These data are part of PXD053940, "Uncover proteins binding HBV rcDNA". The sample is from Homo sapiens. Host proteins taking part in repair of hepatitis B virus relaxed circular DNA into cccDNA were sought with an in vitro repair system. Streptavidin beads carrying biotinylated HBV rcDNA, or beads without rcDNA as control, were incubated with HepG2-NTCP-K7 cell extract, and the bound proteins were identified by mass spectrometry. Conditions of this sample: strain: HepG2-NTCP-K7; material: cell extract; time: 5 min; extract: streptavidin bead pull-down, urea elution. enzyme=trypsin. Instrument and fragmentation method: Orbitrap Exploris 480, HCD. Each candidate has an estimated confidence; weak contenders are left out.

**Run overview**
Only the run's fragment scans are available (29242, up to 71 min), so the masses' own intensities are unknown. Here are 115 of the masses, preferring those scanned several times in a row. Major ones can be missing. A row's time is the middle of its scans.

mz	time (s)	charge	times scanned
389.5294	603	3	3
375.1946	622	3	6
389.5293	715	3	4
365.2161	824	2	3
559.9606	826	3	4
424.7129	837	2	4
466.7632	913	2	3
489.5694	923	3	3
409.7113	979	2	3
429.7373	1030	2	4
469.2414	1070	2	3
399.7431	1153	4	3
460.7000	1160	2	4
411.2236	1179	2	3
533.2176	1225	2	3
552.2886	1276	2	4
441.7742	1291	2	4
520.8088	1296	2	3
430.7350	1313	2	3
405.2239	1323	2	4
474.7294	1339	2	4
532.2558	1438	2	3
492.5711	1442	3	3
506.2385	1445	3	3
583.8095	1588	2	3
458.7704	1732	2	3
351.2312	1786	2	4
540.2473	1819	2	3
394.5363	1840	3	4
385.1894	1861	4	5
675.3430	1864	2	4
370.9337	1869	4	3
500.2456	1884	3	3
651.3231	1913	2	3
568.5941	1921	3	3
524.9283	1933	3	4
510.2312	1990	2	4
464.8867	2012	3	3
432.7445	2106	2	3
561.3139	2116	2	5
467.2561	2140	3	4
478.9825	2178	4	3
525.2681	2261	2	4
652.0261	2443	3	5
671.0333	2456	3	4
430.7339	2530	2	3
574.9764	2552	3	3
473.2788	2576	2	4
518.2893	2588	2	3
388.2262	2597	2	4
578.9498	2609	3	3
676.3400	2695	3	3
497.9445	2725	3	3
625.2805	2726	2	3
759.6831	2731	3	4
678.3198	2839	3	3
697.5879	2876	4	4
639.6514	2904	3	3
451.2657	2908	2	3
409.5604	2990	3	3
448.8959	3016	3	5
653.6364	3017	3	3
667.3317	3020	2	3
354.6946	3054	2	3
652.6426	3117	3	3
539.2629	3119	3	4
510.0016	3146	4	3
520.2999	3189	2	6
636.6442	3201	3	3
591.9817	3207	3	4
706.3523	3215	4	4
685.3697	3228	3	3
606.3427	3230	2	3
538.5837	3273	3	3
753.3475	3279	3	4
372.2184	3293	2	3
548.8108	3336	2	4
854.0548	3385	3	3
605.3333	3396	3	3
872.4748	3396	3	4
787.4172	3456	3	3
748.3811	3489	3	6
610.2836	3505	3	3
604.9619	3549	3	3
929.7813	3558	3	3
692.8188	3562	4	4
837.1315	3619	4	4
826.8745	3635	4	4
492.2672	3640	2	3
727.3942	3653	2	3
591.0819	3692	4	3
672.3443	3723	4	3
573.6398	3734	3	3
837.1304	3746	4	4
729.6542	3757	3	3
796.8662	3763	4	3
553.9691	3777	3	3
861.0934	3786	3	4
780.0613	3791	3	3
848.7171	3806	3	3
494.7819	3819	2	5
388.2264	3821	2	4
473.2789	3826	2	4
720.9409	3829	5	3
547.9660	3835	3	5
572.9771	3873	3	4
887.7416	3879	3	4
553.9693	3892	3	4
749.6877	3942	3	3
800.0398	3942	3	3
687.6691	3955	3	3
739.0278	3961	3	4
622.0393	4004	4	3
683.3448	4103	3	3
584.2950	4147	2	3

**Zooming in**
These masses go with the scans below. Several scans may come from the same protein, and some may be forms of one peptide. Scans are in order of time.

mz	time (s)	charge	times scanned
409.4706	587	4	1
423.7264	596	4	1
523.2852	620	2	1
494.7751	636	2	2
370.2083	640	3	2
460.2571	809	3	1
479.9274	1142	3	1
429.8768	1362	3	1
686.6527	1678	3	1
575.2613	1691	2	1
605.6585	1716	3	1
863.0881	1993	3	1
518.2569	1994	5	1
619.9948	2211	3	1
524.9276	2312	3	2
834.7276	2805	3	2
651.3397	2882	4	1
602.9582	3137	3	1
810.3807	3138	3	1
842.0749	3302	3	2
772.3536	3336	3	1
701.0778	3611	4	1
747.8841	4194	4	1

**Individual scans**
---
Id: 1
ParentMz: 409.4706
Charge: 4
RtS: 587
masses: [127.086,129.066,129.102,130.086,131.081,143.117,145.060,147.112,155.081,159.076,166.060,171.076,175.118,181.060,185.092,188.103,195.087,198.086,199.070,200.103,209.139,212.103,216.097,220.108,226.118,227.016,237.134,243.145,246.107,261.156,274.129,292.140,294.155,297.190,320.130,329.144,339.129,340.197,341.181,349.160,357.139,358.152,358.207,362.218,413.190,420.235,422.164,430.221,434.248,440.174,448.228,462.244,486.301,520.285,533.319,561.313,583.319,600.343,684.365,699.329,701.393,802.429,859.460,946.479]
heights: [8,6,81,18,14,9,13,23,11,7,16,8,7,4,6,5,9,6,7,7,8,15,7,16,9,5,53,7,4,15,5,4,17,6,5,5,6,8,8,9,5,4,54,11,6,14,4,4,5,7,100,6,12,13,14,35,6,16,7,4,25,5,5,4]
First choice: VHGPGIQSGTTNKPNK
Probability correct: 99%
Protein: Filamin-A (FLNA, P21333)
Identified fragments:
448.228: b5
129.102: y1-H2O
358.207: y3
237.134: b2
561.313: b6
701.393: y6
147.112: y1
130.086: y1-NH3
294.155: b3
600.343: y5
212.103: PN internal
261.156: y2
533.319: a6
131.081: y2(2+)
420.235: a5
145.060: SG internal
486.301: y4
155.081: GP internal
349.160: HGPG internal
195.087: HG internal
341.181: y3-NH3
209.139: a2
340.197: y3-H2O
127.086: GP-CO internal
684.365: y6-NH3
159.076: GT internal
216.097: QS internal
243.145: y2-H2O
583.319: y5-NH3
198.086: QS-H2O internal
188.103: QS-CO internal
859.460: y8
430.221: b5-H2O
246.107: SGT internal
292.140: HGP internal

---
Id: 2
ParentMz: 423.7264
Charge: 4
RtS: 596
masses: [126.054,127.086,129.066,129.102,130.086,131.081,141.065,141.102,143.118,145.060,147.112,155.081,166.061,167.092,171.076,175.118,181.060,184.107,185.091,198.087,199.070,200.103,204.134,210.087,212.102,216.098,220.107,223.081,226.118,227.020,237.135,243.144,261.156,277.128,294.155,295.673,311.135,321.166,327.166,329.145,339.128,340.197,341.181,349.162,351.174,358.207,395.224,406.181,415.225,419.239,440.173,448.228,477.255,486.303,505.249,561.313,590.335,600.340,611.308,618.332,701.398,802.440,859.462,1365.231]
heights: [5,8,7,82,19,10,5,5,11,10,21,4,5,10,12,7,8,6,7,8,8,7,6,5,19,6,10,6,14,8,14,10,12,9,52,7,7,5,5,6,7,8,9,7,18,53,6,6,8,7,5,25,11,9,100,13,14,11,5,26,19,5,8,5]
Against scan 1, the neutral mass is about 57.02 Da heavier. The peaks in common include scan 1's y1, y2, y2(2+), y3, y4, y5, y6 and y8. Moved by the same mass: that scan's b2 to 294.155, b3 to 351.174, b5 to 505.249, b6 to 618.332.
First choice: (+57.02)-VHGPGIQSGTTNKPNK
Probability correct: 60%
Next best: VH(+57.02)GPGIQSGTTNKPNK [10%]; something unlisted [30%]
Protein: Filamin-A (FLNA, P21333), if the peptide is right
Identified fragments for the leading candidate:
505.249: b5
129.102: a1
358.207: y3
294.155: b2
618.332: b6
448.228: b4
147.112: y1
212.102: PN internal
130.086: y1-NH3
701.398: y6
351.174: b3
590.335: a6
261.156: y2
600.340: y5
477.255: a5
243.144: y2-H2O
131.081: y2(2+)
145.060: SG internal
341.181: y3-NH3
486.303: y4
198.087: QS-H2O internal
127.086: GP-CO internal
859.462: y8
340.197: y3-H2O
349.162: HGPG internal
184.107: PN-CO internal
216.098: QS internal
802.440: y7
155.081: GP internal

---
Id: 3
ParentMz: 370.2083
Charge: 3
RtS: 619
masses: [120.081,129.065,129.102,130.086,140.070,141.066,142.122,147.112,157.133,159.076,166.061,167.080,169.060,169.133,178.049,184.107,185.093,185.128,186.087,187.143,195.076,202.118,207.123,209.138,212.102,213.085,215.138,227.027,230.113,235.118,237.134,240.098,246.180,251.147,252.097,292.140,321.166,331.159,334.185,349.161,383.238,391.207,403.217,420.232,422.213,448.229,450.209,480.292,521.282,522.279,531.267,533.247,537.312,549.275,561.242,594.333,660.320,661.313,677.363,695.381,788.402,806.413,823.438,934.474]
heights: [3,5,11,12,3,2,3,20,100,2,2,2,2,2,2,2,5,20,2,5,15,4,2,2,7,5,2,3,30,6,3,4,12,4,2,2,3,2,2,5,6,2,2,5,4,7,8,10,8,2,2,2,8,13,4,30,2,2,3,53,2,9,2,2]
First choice: ALTQTGGPHVK
Probability correct: 99%
Protein: Filamin-A (FLNA, P21333)
Identified fragments:
157.133: a2
695.381: y7
230.113: TQ internal
594.333: y6
185.128: b2
147.112: y1
130.086: y1-NH3
246.180: y2
129.102: y1-H2O
480.292: y4
806.413: y8-NH3
537.312: y5
212.102: GGP internal
235.118: PH internal
383.238: y3
187.143: LT-CO internal
349.161: GGPH internal
202.118: TQ-CO internal
677.363: y7-H2O
237.134: HV internal
391.207: GPHV internal
159.076: TG internal
292.140: GPH internal
403.217: y8-H2O(2+)
334.185: PHV internal
215.138: LT internal
207.123: PH-CO internal
331.159: TQT internal
141.066: TG-H2O internal
823.438: y8
209.138: HV-CO internal

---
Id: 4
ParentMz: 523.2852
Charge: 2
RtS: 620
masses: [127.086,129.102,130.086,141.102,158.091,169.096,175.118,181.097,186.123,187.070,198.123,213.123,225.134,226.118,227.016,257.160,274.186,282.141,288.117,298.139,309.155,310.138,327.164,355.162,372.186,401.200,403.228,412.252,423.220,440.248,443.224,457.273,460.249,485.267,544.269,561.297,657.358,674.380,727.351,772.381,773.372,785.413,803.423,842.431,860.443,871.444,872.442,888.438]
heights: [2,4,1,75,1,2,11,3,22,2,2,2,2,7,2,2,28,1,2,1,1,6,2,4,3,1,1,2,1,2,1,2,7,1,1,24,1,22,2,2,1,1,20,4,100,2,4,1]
First choice: (+57.02)-KGEITGEVR
Probability correct: 45%
Next best: (+57.02)-KGELTGEVR [45%]; something unlisted [10%]
Protein: Filamin-A (FLNA, P21333) (or a close relative)
Identified fragments for the leading candidate:
860.443: y8
274.186: y2
561.297: y5
674.380: y6
186.123: b1
803.423: y7
175.118: y1
226.118: b2-NH3
460.249: y4
355.162: b3-NH3
842.431: y8-H2O
372.186: b3
772.381: b7
288.117: TGE internal
257.160: y2-NH3
457.273: a4
871.444: b8
187.070: GE internal
225.134: b2-H2O
785.413: y7-H2O
158.091: y1-NH3
657.358: y6-NH3
485.267: b4
544.269: y5-NH3
403.228: y3
443.224: y4-NH3
401.200: GEIT internal

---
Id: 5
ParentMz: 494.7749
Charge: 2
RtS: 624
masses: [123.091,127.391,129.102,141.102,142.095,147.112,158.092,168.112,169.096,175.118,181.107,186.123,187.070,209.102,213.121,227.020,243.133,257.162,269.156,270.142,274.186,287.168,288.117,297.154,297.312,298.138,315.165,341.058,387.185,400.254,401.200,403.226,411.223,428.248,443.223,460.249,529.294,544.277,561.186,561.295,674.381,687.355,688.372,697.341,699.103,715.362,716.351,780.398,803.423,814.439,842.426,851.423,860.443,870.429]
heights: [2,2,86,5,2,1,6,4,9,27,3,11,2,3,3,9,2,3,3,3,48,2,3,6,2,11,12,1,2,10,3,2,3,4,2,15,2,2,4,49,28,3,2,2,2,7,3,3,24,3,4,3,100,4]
First choice: KGEITGEVR
Probability correct: 50%
Next best: KGELTGEVR [50%]
Protein: Filamin-A (FLNA, P21333) (or a close relative)
Identified fragments for the leading candidate:
860.443: y8
561.295: y5
274.186: y2
674.381: y6
175.118: y1
803.423: y7
460.249: y4
315.165: b3
186.123: b2
298.138: b3-NH3
400.254: a4
169.096: b2-NH3
715.362: b7
297.154: b3-H2O
158.092: y1-NH3
842.426: y8-H2O
428.248: b4
168.112: b2-H2O
288.117: TGE internal
257.162: y2-NH3
401.200: GEIT internal
411.223: b4-NH3
187.070: GE internal
443.223: y4-NH3
287.168: a3
529.294: b5
697.341: b7-H2O
243.133: EI internal
544.277: y5-NH3
403.226: y3
387.185: TGEV internal

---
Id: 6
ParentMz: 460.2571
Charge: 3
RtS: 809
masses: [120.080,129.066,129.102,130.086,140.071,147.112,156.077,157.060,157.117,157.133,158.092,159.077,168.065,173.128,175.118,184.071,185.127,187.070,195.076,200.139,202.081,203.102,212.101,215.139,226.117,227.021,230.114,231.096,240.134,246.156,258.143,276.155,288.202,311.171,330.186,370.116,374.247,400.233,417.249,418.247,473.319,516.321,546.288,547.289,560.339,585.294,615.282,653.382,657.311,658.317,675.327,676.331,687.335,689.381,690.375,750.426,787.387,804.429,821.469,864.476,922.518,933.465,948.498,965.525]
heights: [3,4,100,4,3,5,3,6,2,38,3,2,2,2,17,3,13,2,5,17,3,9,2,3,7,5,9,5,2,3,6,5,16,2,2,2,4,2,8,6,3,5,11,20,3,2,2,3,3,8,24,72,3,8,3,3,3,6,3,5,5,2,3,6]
Against scan 3, the neutral mass is about 270.15 Da heavier. Shared peaks include scan 3's b2. Shifted by that mass: that scan's y1 to 417.249 (y3 here), y2 to 516.321 (y4 here), y3 to 653.382 (y5 here), y4 to 750.426 (y6 here), y6 to 864.476 (y8 here).
First choice: ALTQTGGPHVK(+43.01)AR
Probability correct: 90%
Protein: Filamin-A (FLNA, P21333)
Identified fragments:
157.133: a2
547.289: y10(2+)
175.118: y1
185.127: b2
417.249: y3
965.525: y9
864.476: y8
516.321: y4
246.156: y2
750.426: y6
158.092: y1-NH3
948.498: y9-NH3
653.382: y5
212.101: GGP internal
400.233: y3-NH3

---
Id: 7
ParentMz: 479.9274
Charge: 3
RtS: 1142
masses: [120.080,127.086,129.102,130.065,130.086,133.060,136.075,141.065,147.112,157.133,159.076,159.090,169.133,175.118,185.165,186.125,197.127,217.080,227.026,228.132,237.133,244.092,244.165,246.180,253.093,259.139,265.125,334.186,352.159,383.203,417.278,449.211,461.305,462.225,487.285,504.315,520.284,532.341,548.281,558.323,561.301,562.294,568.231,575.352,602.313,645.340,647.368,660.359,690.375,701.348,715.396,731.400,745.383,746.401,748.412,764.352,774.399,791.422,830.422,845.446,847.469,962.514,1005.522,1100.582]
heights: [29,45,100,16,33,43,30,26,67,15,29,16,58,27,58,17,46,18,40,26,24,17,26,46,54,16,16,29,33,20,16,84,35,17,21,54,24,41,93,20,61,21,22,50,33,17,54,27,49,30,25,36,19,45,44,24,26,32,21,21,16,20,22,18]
First choice: VPVHDVTDASK(+43.01)VK
Probability correct: 90%
Protein: Filamin-A (FLNA, P21333)
Identified fragments:
129.102: y1-H2O
548.281: b5
449.211: PVHD internal
147.112: y1
169.133: a2
504.315: y4
575.352: y5
690.375: y6
197.127: b2
246.180: y2
352.159: VHD internal
130.086: y1-NH3
791.422: y7
334.186: PVH internal
774.399: y7-NH3
520.284: a5
1005.522: y9
487.285: y4-NH3
558.323: y5-NH3
417.278: y3

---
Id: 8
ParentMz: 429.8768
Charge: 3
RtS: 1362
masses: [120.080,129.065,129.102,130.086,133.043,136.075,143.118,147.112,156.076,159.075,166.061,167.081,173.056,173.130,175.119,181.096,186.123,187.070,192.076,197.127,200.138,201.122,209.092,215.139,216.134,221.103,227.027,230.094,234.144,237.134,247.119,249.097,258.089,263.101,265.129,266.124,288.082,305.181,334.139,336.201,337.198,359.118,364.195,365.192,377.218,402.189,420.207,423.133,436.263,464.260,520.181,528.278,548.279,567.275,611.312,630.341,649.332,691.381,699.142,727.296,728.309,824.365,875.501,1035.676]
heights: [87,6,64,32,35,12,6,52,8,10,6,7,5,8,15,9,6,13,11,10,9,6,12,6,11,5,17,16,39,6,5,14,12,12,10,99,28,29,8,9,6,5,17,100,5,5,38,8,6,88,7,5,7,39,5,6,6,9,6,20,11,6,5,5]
First choice: (+57.02)-AHVVPC(+57.02)FDASK
Probability correct: 80%
Next best: AH(+57.02)VVPC(+57.02)FDASK [10%]
Protein: Filamin-A (FLNA, P21333)
Identified fragments for the leading candidate:
365.192: b3
266.124: b2
464.260: b4
120.080: imm(F)
129.102: y1-H2O
147.112: y1
234.144: y2
567.275: y5
420.207: y4
133.043: imm(C(cam))
130.086: y1-NH3
305.181: y3
230.094: PC(+57.02)-CO internal
187.070: DA internal
263.101: FD internal
258.089: PC(+57.02) internal
216.134: y2-H2O
159.075: AS internal
197.127: VP internal
336.201: HVV internal
334.139: FDA internal
423.133: C(+57.02)FD internal
520.181: PC(+57.02)FD internal
237.134: HV internal
824.365: y7
129.065: b1
337.198: a3
436.263: a4

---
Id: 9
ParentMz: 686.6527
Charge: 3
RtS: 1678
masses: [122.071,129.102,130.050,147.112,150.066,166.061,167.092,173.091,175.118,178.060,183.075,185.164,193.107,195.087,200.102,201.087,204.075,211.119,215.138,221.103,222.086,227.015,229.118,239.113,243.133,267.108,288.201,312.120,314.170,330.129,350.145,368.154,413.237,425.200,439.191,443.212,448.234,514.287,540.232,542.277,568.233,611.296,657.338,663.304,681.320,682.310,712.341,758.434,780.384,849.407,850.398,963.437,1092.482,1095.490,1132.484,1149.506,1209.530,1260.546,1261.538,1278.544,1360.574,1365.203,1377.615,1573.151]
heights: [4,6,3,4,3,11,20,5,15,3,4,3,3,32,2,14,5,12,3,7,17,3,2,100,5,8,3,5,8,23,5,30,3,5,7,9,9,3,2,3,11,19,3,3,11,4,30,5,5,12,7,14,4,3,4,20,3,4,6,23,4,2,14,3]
First choice: THEAEIVEGENHTYC(+57.02)IR
Probability correct: 99%
Protein: Filamin-A (FLNA, P21333)
Identified fragments:
239.113: b2
368.154: b3
712.341: y5
330.129: EAE internal
1278.544: y10
1149.506: y9
611.296: y4
175.118: y1
1377.615: y11
201.087: EA internal
963.437: y7
211.119: a2
849.407: y6
568.233: b5
681.320: b6
448.234: y3
443.212: EAEI internal
267.108: HE internal
314.170: AEI internal
439.191: b4
221.103: b2-H2O
780.384: b7
312.120: EAE-H2O internal
425.200: y6(2+)
243.133: EI internal
173.091: EA-CO internal
350.145: b3-H2O
1260.546: y10-H2O
183.075: EA-H2O internal
1092.482: y8
1360.574: y11-NH3
1132.484: y9-NH3
288.201: y2
413.237: AEIV internal
1095.490: b10
1209.530: b11
215.138: EI-CO internal
663.304: b6-H2O
229.118: VE internal

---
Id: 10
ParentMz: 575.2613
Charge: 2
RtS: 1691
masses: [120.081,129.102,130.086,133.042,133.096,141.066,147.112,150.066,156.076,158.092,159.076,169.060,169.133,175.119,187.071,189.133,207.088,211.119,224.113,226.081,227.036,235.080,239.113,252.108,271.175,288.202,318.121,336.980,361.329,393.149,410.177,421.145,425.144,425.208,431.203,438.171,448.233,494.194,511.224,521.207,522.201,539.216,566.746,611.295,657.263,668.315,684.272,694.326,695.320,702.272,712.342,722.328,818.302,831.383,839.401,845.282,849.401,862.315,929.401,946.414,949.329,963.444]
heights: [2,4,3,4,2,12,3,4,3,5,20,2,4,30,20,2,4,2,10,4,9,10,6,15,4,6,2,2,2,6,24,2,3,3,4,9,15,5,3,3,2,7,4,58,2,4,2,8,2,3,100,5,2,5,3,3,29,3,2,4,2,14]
Compared with scan 9, the neutral mass is about 908.43 Da lighter. Recurring here: that scan's y1, y2, y3, y4, y5, y6, y6(2+) and y7.
First choice: GENHTYC(+57.02)IR
Probability correct: 99%
Protein: Filamin-A (FLNA, P21333)
Identified fragments:
712.342: y5
611.295: y4
175.119: y1
849.401: y6
410.177: a4
159.076: a2
187.071: b2
448.233: y3
252.108: NH internal
963.444: y7
224.113: NH-CO internal
438.171: b4
694.326: y5-H2O
539.216: b5
288.202: y2
239.113: HT internal
158.092: y1-NH3
831.383: y6-H2O
133.042: imm(C(cam))
946.414: y7-NH3
271.175: y2-NH3
431.203: y3-NH3
566.746: prec-NH3(2+)
862.315: b7
845.282: b7-NH3
511.224: a5
521.207: b5-H2O
425.208: y6(2+)
684.272: b6-H2O
695.320: y5-NH3
421.145: b4-NH3
169.060: b2-H2O
211.119: HT-CO internal

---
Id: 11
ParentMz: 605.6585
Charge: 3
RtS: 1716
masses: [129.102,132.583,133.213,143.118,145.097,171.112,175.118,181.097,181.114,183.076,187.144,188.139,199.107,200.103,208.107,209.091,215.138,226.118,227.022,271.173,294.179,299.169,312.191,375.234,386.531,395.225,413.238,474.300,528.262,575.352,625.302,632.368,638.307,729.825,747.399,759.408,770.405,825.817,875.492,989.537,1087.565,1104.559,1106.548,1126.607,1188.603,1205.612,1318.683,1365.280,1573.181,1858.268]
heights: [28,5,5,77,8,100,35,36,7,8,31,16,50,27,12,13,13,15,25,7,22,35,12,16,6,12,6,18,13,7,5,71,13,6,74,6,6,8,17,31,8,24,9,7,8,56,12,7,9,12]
First choice: VAQPTITDNKDGTVTVR
Probability correct: 99%
Protein: Filamin-A (FLNA, P21333)
Identified fragments:
171.112: b2
143.118: a2
747.399: y7
632.368: y6
1205.612: y11
199.107: PT internal
181.097: PT-H2O internal
175.118: y1
299.169: b3
187.144: TI-CO internal
989.537: y9
200.103: AQ internal
1104.559: y10
294.179: PTI-H2O internal
474.300: y4
875.492: y8
375.234: y3
226.118: QP internal
215.138: TI internal
528.262: PTITD internal
312.191: PTI internal
1318.683: y12
271.173: a3
575.352: y5
413.238: PTIT internal

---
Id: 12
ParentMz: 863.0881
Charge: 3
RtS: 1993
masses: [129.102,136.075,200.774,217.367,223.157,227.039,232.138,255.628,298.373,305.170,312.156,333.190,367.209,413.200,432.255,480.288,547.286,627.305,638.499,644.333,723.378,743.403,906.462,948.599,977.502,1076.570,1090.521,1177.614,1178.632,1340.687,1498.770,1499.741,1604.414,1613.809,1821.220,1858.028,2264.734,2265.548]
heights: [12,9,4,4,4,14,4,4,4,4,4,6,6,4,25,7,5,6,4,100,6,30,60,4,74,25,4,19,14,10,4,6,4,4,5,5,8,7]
First choice: KTHIQDNHDGTYTVAYVPDVTGR
Probability correct: 99%
Protein: Filamin-A (FLNA, P21333)
Identified fragments:
644.333: y6
977.502: y9
906.462: y8
743.403: y7
1076.570: y10
432.255: y4
1177.614: y11
1340.687: y12
136.075: imm(Y)
480.288: b4
367.209: b3
627.305: y6-NH3
333.190: y3
723.378: b6
547.286: y5
413.200: PDVT internal
312.156: VPD internal
1498.770: y14
1613.809: y15
232.138: y2

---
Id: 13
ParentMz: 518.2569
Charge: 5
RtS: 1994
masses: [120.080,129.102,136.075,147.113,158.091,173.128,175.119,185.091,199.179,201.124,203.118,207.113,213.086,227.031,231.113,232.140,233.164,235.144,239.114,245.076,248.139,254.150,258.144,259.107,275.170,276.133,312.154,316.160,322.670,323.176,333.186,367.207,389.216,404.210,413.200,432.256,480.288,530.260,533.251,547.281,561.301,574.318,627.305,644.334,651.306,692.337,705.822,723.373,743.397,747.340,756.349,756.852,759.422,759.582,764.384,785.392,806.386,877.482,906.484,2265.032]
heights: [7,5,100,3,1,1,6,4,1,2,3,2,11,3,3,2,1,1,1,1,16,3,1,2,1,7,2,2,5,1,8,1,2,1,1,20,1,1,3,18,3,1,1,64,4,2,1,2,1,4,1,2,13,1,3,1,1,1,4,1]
The same neutral mass as scan 12, at another charge and at about the same time. The peaks in common include scan 12's b4, b6, y2, y3, y4, y5, y6 and y7.
First choice: KTHIQDNHDGTYTVAYVPDVTGR
Probability correct: 99%
Protein: Filamin-A (FLNA, P21333)
Identified fragments:
136.075: imm(Y)
644.334: y6
432.256: y4
547.281: y5
213.086: PD internal
333.186: y3
175.119: y1
322.670: y6(2+)
185.091: PD-CO internal
747.340: b13-H2O(2+)
316.160: y3-NH3
312.154: VPD internal
232.140: y2
756.852: b13(2+)+i
723.373: b6
201.124: TV internal
367.207: b3
756.349: b13(2+)
743.397: y7
173.128: TV-CO internal
158.091: y1-NH3
258.144: VTG internal
627.305: y6-NH3
413.200: PDVT internal
480.288: b4
530.260: y5-NH3
239.114: TH internal
705.822: b12(2+)

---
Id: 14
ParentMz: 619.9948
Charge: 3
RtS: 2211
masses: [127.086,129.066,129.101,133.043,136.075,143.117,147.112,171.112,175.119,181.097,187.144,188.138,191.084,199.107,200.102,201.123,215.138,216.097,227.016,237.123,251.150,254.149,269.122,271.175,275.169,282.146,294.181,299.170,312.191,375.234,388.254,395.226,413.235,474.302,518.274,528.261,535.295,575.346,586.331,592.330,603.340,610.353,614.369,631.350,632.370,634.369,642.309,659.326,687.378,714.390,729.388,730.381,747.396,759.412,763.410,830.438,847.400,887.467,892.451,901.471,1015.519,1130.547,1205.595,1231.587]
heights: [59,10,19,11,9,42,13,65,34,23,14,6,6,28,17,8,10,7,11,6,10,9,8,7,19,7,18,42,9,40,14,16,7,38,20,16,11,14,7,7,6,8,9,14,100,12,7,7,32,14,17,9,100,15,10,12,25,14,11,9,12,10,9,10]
Relative to scan 11, the neutral mass is about 43.01 Da heavier. The peaks in common include scan 11's b2, b3, y1, y3, y4, y5, y6 and y7.
First choice: VAQPTITDNK(+43.01)DGTVTVR
Probability correct: 90%
Protein: Filamin-A (FLNA, P21333)
Identified fragments:
747.396: y7
632.370: y6
171.112: b2
299.170: b3
143.117: a2
375.234: y3
474.302: y4
175.119: y1
199.107: PT internal
181.097: PT-H2O internal
294.181: PTI-H2O internal
200.102: AQ internal
729.388: y7-H2O
528.261: PTITD internal
575.346: y5
187.144: TI-CO internal
1015.519: y9-NH3
215.138: TI internal
1231.587: y11-NH3
1130.547: y10-NH3
901.471: y8-NH3
312.191: PTI internal
610.353: b6
201.123: TV internal
271.175: a3
282.146: b3-NH3
642.309: b12(2+)
413.235: PTIT internal

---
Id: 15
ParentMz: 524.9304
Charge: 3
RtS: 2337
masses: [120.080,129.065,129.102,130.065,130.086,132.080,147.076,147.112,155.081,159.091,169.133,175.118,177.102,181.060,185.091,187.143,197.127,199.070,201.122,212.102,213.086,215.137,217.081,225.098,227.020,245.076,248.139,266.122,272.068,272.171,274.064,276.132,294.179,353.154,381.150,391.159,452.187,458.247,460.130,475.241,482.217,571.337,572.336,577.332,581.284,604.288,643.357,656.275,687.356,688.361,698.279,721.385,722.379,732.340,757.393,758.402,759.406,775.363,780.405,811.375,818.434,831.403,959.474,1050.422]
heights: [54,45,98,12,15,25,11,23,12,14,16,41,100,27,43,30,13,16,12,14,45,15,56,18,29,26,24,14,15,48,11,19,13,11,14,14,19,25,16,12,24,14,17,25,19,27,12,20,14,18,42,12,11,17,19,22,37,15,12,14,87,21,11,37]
First choice: (+57.02)-FADQHVPGSPFSVK
Probability correct: 70%
Next best: something unlisted [30%]
Protein: Filamin-A (FLNA, P21333), if the peptide is right
Identified fragments:
177.102: a1
129.102: y1-H2O
818.434: y8
120.080: imm(F)
577.332: y5
248.139: a2
147.112: y1
656.275: b5
452.187: ADQH internal
276.132: b2
130.086: y1-NH3
391.159: b3
381.150: DQH internal
721.385: y7

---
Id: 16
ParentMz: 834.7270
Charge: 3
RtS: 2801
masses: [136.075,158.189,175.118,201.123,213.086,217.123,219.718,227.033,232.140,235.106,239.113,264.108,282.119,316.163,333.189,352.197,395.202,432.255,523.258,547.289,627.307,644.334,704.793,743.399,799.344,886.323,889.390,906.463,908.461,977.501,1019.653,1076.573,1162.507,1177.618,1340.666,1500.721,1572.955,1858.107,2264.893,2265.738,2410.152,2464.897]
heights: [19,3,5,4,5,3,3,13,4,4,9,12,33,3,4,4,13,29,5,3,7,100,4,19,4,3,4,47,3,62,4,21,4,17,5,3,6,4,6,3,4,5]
Relative to scan 12, the neutral mass is about 85.08 Da lighter. Recurring here: scan 12's y5, y6, y7, y8, y9, y10, y11 and y12. Moved by the same mass: that scan's b3 to 282.119 (b2 here), b4 to 395.202 (b3 here).
First choice: (+43.01)-THIQDNHDGTYTVAYVPDVTGR
Probability correct: 90%
Protein: Filamin-A (FLNA, P21333)
Identified fragments:
644.334: y6
977.501: y9
906.463: y8
282.119: b2
432.255: y4
1076.573: y10
743.399: y7
136.075: imm(Y)
1177.618: y11
395.202: b3
264.108: b2-H2O
627.307: y6-NH3
175.118: y1
1340.666: y12
213.086: PD internal
523.258: b4
235.106: AY internal
889.390: b7
704.793: b12-H2O(2+)
232.140: y2
333.189: y3
201.123: TV internal
316.163: y3-NH3
547.289: y5

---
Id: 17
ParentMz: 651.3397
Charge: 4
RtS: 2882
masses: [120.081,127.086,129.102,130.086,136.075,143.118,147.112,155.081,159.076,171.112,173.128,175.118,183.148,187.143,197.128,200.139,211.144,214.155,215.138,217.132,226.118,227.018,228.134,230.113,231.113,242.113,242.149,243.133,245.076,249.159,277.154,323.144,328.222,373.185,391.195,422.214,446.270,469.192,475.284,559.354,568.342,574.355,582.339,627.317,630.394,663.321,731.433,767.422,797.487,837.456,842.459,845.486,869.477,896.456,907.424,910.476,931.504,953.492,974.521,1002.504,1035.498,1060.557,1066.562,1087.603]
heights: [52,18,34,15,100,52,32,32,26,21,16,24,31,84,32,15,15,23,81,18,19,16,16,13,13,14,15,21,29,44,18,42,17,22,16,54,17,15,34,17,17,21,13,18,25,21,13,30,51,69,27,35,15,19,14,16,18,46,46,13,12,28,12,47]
First choice: GQHVPGSPFQFTVGPLGEGGAHK(+43.01)VR
Probability correct: 40%
Next best: something unlisted [60%]
Protein: Filamin-A (FLNA, P21333) (or a close relative), if the peptide is right
Identified fragments:
422.214: b4
120.081: imm(F)
953.492: y9
323.144: b3
767.422: y7
175.118: y1
663.321: b7
896.456: y8
582.339: y4
1066.562: y10
1035.498: b10

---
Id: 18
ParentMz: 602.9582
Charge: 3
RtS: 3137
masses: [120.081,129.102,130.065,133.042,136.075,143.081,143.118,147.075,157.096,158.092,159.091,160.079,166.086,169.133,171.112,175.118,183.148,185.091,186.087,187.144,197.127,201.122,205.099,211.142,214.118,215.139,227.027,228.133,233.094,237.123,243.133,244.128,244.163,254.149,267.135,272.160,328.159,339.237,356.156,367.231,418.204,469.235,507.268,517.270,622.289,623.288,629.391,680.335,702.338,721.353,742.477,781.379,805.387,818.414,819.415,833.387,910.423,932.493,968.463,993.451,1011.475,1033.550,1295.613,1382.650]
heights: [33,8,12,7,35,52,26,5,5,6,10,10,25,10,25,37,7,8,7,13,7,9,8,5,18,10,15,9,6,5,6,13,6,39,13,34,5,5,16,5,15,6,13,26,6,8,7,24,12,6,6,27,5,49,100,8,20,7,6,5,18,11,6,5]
First choice: (+43.01)-VANPSGNLTETYVQDR
Probability correct: 85%
Next best: something unlisted [15%]
Protein: Filamin-A (FLNA, P21333)
Identified fragments:
143.081: b1
175.118: y1
136.075: imm(Y)
781.379: y6
517.270: y4
680.335: y5
910.423: y7
1011.475: y8
214.118: b2
356.156: NPSG internal
418.204: y3
158.092: y1-NH3
1295.613: y11
328.159: b3
1382.650: y12

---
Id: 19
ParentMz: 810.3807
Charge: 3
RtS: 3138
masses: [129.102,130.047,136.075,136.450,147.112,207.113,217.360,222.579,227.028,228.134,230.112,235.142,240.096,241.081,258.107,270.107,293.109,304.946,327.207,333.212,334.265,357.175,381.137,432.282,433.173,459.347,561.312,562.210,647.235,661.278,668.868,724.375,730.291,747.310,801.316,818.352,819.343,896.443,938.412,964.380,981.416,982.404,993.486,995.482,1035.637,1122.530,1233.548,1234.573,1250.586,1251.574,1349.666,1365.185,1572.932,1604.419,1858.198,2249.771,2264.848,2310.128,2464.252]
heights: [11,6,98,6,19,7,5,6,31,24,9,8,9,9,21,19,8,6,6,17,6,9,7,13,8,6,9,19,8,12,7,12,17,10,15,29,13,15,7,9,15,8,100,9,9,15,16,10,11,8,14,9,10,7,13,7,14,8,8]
First choice: (+43.01)-KDGSC(+57.02)GVAYVVQEPGDYEVSVK
Probability correct: 70%
Next best: K(+43.01)DGSC(+57.02)GVAYVVQEPGDYEVSVK [15%]
Protein: Filamin-A (FLNA, P21333)
Identified fragments for the leading candidate:
993.486: y9
136.075: imm(Y)
818.352: b8
228.134: VQ internal
258.107: QE internal
270.107: b2-NH3
562.210: PGDYE internal
147.112: y1
730.291: b7-NH3
333.212: y3
1233.548: y11-NH3
981.416: b9
1122.530: y10
801.316: b8-NH3
896.443: y8
1349.666: y12
432.282: y4
661.278: PGDYEV internal
724.375: y6
129.102: y1-H2O
1250.586: y11
747.310: b7
230.112: QE-CO internal
964.380: b9-NH3
240.096: QE-H2O internal
357.175: VQE internal
433.173: PGDY internal

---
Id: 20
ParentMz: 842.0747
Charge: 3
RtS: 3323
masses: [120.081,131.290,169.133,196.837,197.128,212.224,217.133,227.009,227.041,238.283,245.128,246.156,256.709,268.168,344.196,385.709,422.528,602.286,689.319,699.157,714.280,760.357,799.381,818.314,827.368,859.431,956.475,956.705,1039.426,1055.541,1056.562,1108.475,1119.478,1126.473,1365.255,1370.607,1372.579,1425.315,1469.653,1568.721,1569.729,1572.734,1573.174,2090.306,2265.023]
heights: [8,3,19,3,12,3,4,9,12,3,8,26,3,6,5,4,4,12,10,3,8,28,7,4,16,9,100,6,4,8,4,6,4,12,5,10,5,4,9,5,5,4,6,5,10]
First choice: (+57.02)-FNEEHIPDSPFVVPVASPSGDAR
Probability correct: 45%
Next best: FNEEH(+57.02)IPDSPFVVPVASPSGDAR [20%]; something unlisted [35%]
Protein: Filamin-A (FLNA, P21333), if the peptide is right
Identified fragments for the leading candidate:
956.475: y10
760.357: y8
246.156: y2
169.133: VP-CO internal
827.368: b6
602.286: y6
197.128: VP internal
1126.473: b9
689.319: y7
1370.607: b11
1469.653: b12
859.431: y9
245.128: PF internal
120.081: imm(F)
1055.541: y11
714.280: b5
1108.475: b9-H2O
1569.729: b13+i
344.196: PFV internal
1568.721: b13
1039.426: b8
217.133: PF-CO internal

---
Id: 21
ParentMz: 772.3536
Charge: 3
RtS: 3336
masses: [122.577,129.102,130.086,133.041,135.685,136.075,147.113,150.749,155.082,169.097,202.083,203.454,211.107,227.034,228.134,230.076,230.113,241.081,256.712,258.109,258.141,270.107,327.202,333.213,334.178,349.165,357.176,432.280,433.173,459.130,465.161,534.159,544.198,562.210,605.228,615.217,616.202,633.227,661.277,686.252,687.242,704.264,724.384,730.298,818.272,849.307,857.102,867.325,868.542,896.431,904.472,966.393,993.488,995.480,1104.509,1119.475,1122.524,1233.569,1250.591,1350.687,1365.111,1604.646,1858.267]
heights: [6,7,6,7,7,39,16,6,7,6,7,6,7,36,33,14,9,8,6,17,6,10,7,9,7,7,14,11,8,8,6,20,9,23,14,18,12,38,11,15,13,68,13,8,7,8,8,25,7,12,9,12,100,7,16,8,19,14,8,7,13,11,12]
First choice: (+57.02)-DGSC(+57.02)GVAYVVQEPGDYEVSVK
Probability correct: 70%
Next best: something unlisted [30%]
Protein: Filamin-A (FLNA, P21333), if the peptide is right
Identified fragments:
993.488: y9
704.264: b7
136.075: imm(Y)
633.227: b6
228.134: VQ internal
867.325: b8
562.210: PGDYE internal
534.159: b5
1122.524: y10
615.217: b6-H2O
258.109: QE internal
147.113: y1
1104.509: y10-H2O
686.252: b7-H2O
1233.569: y11-NH3
357.176: VQE internal
230.076: b2
605.228: a6
724.384: y6
896.431: y8
966.393: b9
661.277: PGDYEV internal
432.280: y4
270.107: PGD internal
333.213: y3
230.113: QE-CO internal
1250.591: y11
433.173: PGDY internal
459.130: b4-H2O
129.102: y1-H2O
202.083: a2
155.082: PG internal
327.202: VVQ internal
133.041: imm(C(cam))
130.086: y1-NH3
465.161: GDYE internal

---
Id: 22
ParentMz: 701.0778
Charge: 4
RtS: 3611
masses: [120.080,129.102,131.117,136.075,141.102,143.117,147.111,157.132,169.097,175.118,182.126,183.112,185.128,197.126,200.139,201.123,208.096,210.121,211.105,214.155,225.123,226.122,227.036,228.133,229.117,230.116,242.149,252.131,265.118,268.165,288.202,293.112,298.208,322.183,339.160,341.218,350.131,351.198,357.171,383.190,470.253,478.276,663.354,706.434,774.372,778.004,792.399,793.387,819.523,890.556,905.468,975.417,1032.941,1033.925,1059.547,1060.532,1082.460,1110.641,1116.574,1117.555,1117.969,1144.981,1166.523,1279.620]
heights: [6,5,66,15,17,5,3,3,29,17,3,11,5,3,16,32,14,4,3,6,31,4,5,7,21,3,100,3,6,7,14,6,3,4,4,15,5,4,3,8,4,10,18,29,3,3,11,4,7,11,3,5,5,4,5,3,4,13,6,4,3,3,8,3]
First choice: LQVEPAVDTSGVQC(+57.02)YGPGIEGQGVFR with a calcium ion in place of two protons (+37.947 Da) (unlocalised)
Probability correct: 90%
Protein: Filamin-A (FLNA, P21333)
Identified fragments:
242.149: b2
225.123: b2-NH3
663.354: y6
175.118: y1
136.075: imm(Y)
341.218: b3
792.399: y7
478.276: y4
1166.523: y22(2+)
268.165: PAV internal
120.080: imm(F)
1116.574: y11
214.155: a2
1032.941: y19(2+)
1059.547: y10
322.183: y2
470.253: b4
1082.460: y20(2+)
1117.969: y21(2+)
774.372: y7-H2O
905.468: y8
1279.620: y12

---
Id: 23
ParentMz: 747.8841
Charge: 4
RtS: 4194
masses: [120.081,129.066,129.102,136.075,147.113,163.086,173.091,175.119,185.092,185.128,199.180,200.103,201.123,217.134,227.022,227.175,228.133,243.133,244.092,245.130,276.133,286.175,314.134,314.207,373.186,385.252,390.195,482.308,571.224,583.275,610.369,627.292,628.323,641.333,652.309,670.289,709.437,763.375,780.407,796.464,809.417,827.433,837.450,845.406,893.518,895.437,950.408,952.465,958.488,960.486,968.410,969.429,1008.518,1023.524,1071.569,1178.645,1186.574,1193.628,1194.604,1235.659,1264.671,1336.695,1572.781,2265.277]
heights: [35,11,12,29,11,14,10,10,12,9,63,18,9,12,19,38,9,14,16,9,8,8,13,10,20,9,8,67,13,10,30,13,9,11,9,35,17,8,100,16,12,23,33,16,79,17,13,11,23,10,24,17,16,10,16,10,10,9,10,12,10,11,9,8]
First choice: (+43.01)-FGGEHVPNSPFQVTALAGDQPSVQPPLR
Probability correct: 35%
Next best: something unlisted [65%]
Protein: Filamin-A (FLNA, P21333), if the peptide is right
Identified fragments:
893.518: y8
482.308: y4
120.081: imm(F)
670.289: b6
610.369: y5
968.410: b9
373.186: PFQ internal
709.437: y6
244.092: GGE internal
796.464: y7
163.086: a1
571.224: b5
950.408: b9-H2O
1264.671: y12
175.119: y1
1193.628: y11
385.252: y3
286.175: TAL internal

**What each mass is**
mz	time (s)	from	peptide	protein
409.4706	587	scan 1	VHGPGIQSGTTNKPNK	FLNA
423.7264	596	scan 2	(+57.02)-VHGPGIQSGTTNKPNK (uncertain)	FLNA, if the peptide is right
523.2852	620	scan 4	(+57.02)-KGEITGEVR (I or L uncertain)	FLNA (or a close relative)
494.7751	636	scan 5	KGEITGEVR (I or L uncertain)	FLNA (or a close relative)
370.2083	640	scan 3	ALTQTGGPHVK	FLNA
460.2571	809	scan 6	ALTQTGGPHVK(+43.01)AR	FLNA
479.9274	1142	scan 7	VPVHDVTDASK(+43.01)VK	FLNA
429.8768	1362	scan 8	(+57.02)-AHVVPC(+57.02)FDASK (site uncertain)	FLNA
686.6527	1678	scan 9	THEAEIVEGENHTYC(+57.02)IR	FLNA
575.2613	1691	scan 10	GENHTYC(+57.02)IR	FLNA
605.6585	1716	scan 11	VAQPTITDNKDGTVTVR	FLNA
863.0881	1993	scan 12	KTHIQDNHDGTYTVAYVPDVTGR	FLNA
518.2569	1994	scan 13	KTHIQDNHDGTYTVAYVPDVTGR	FLNA
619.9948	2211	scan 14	VAQPTITDNK(+43.01)DGTVTVR	FLNA
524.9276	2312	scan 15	(+57.02)-FADQHVPGSPFSVK (uncertain)	FLNA, if the peptide is right
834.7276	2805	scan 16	(+43.01)-THIQDNHDGTYTVAYVPDVTGR	FLNA
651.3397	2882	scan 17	GQHVPGSPFQFTVGPLGEGGAHK(+43.01)VR (only a guess)	FLNA (or a close relative), if the peptide is right
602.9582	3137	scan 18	(+43.01)-VANPSGNLTETYVQDR	FLNA
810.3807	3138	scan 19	(+43.01)-KDGSC(+57.02)GVAYVVQEPGDYEVSVK (site uncertain)	FLNA
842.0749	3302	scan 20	(+57.02)-FNEEHIPDSPFVVPVASPSGDAR (only a guess)	FLNA, if the peptide is right
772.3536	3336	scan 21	(+57.02)-DGSC(+57.02)GVAYVVQEPGDYEVSVK (uncertain)	FLNA, if the peptide is right
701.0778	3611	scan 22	LQVEPAVDTSGVQC(+57.02)YGPGIEGQGVFR with a calcium ion in place of two protons (+37.947 Da) (unlocalised)	FLNA
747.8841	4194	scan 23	(+43.01)-FGGEHVPNSPFQVTALAGDQPSVQPPLR (only a guess)	FLNA, if the peptide is right

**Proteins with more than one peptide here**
- Scans 1, 3, 4, 5, 6, 7, 8, 9, 10, 11, 12, 13, 14, 16, 18, 19 and 22: 14 peptides of Filamin-A (FLNA, P21333). These scans cover residues 1152-1162, 1247-1272, 1284-1312, 1360-1375, 1440-1452, 1593-1615, 1801-1809, 1815-1831, 2185-2201 and 2289-2310 of its 2647 residues. 1 of the peptides could also come from a close relative. Scans 2, 15, 17, 20, 21 and 23 may belong here too.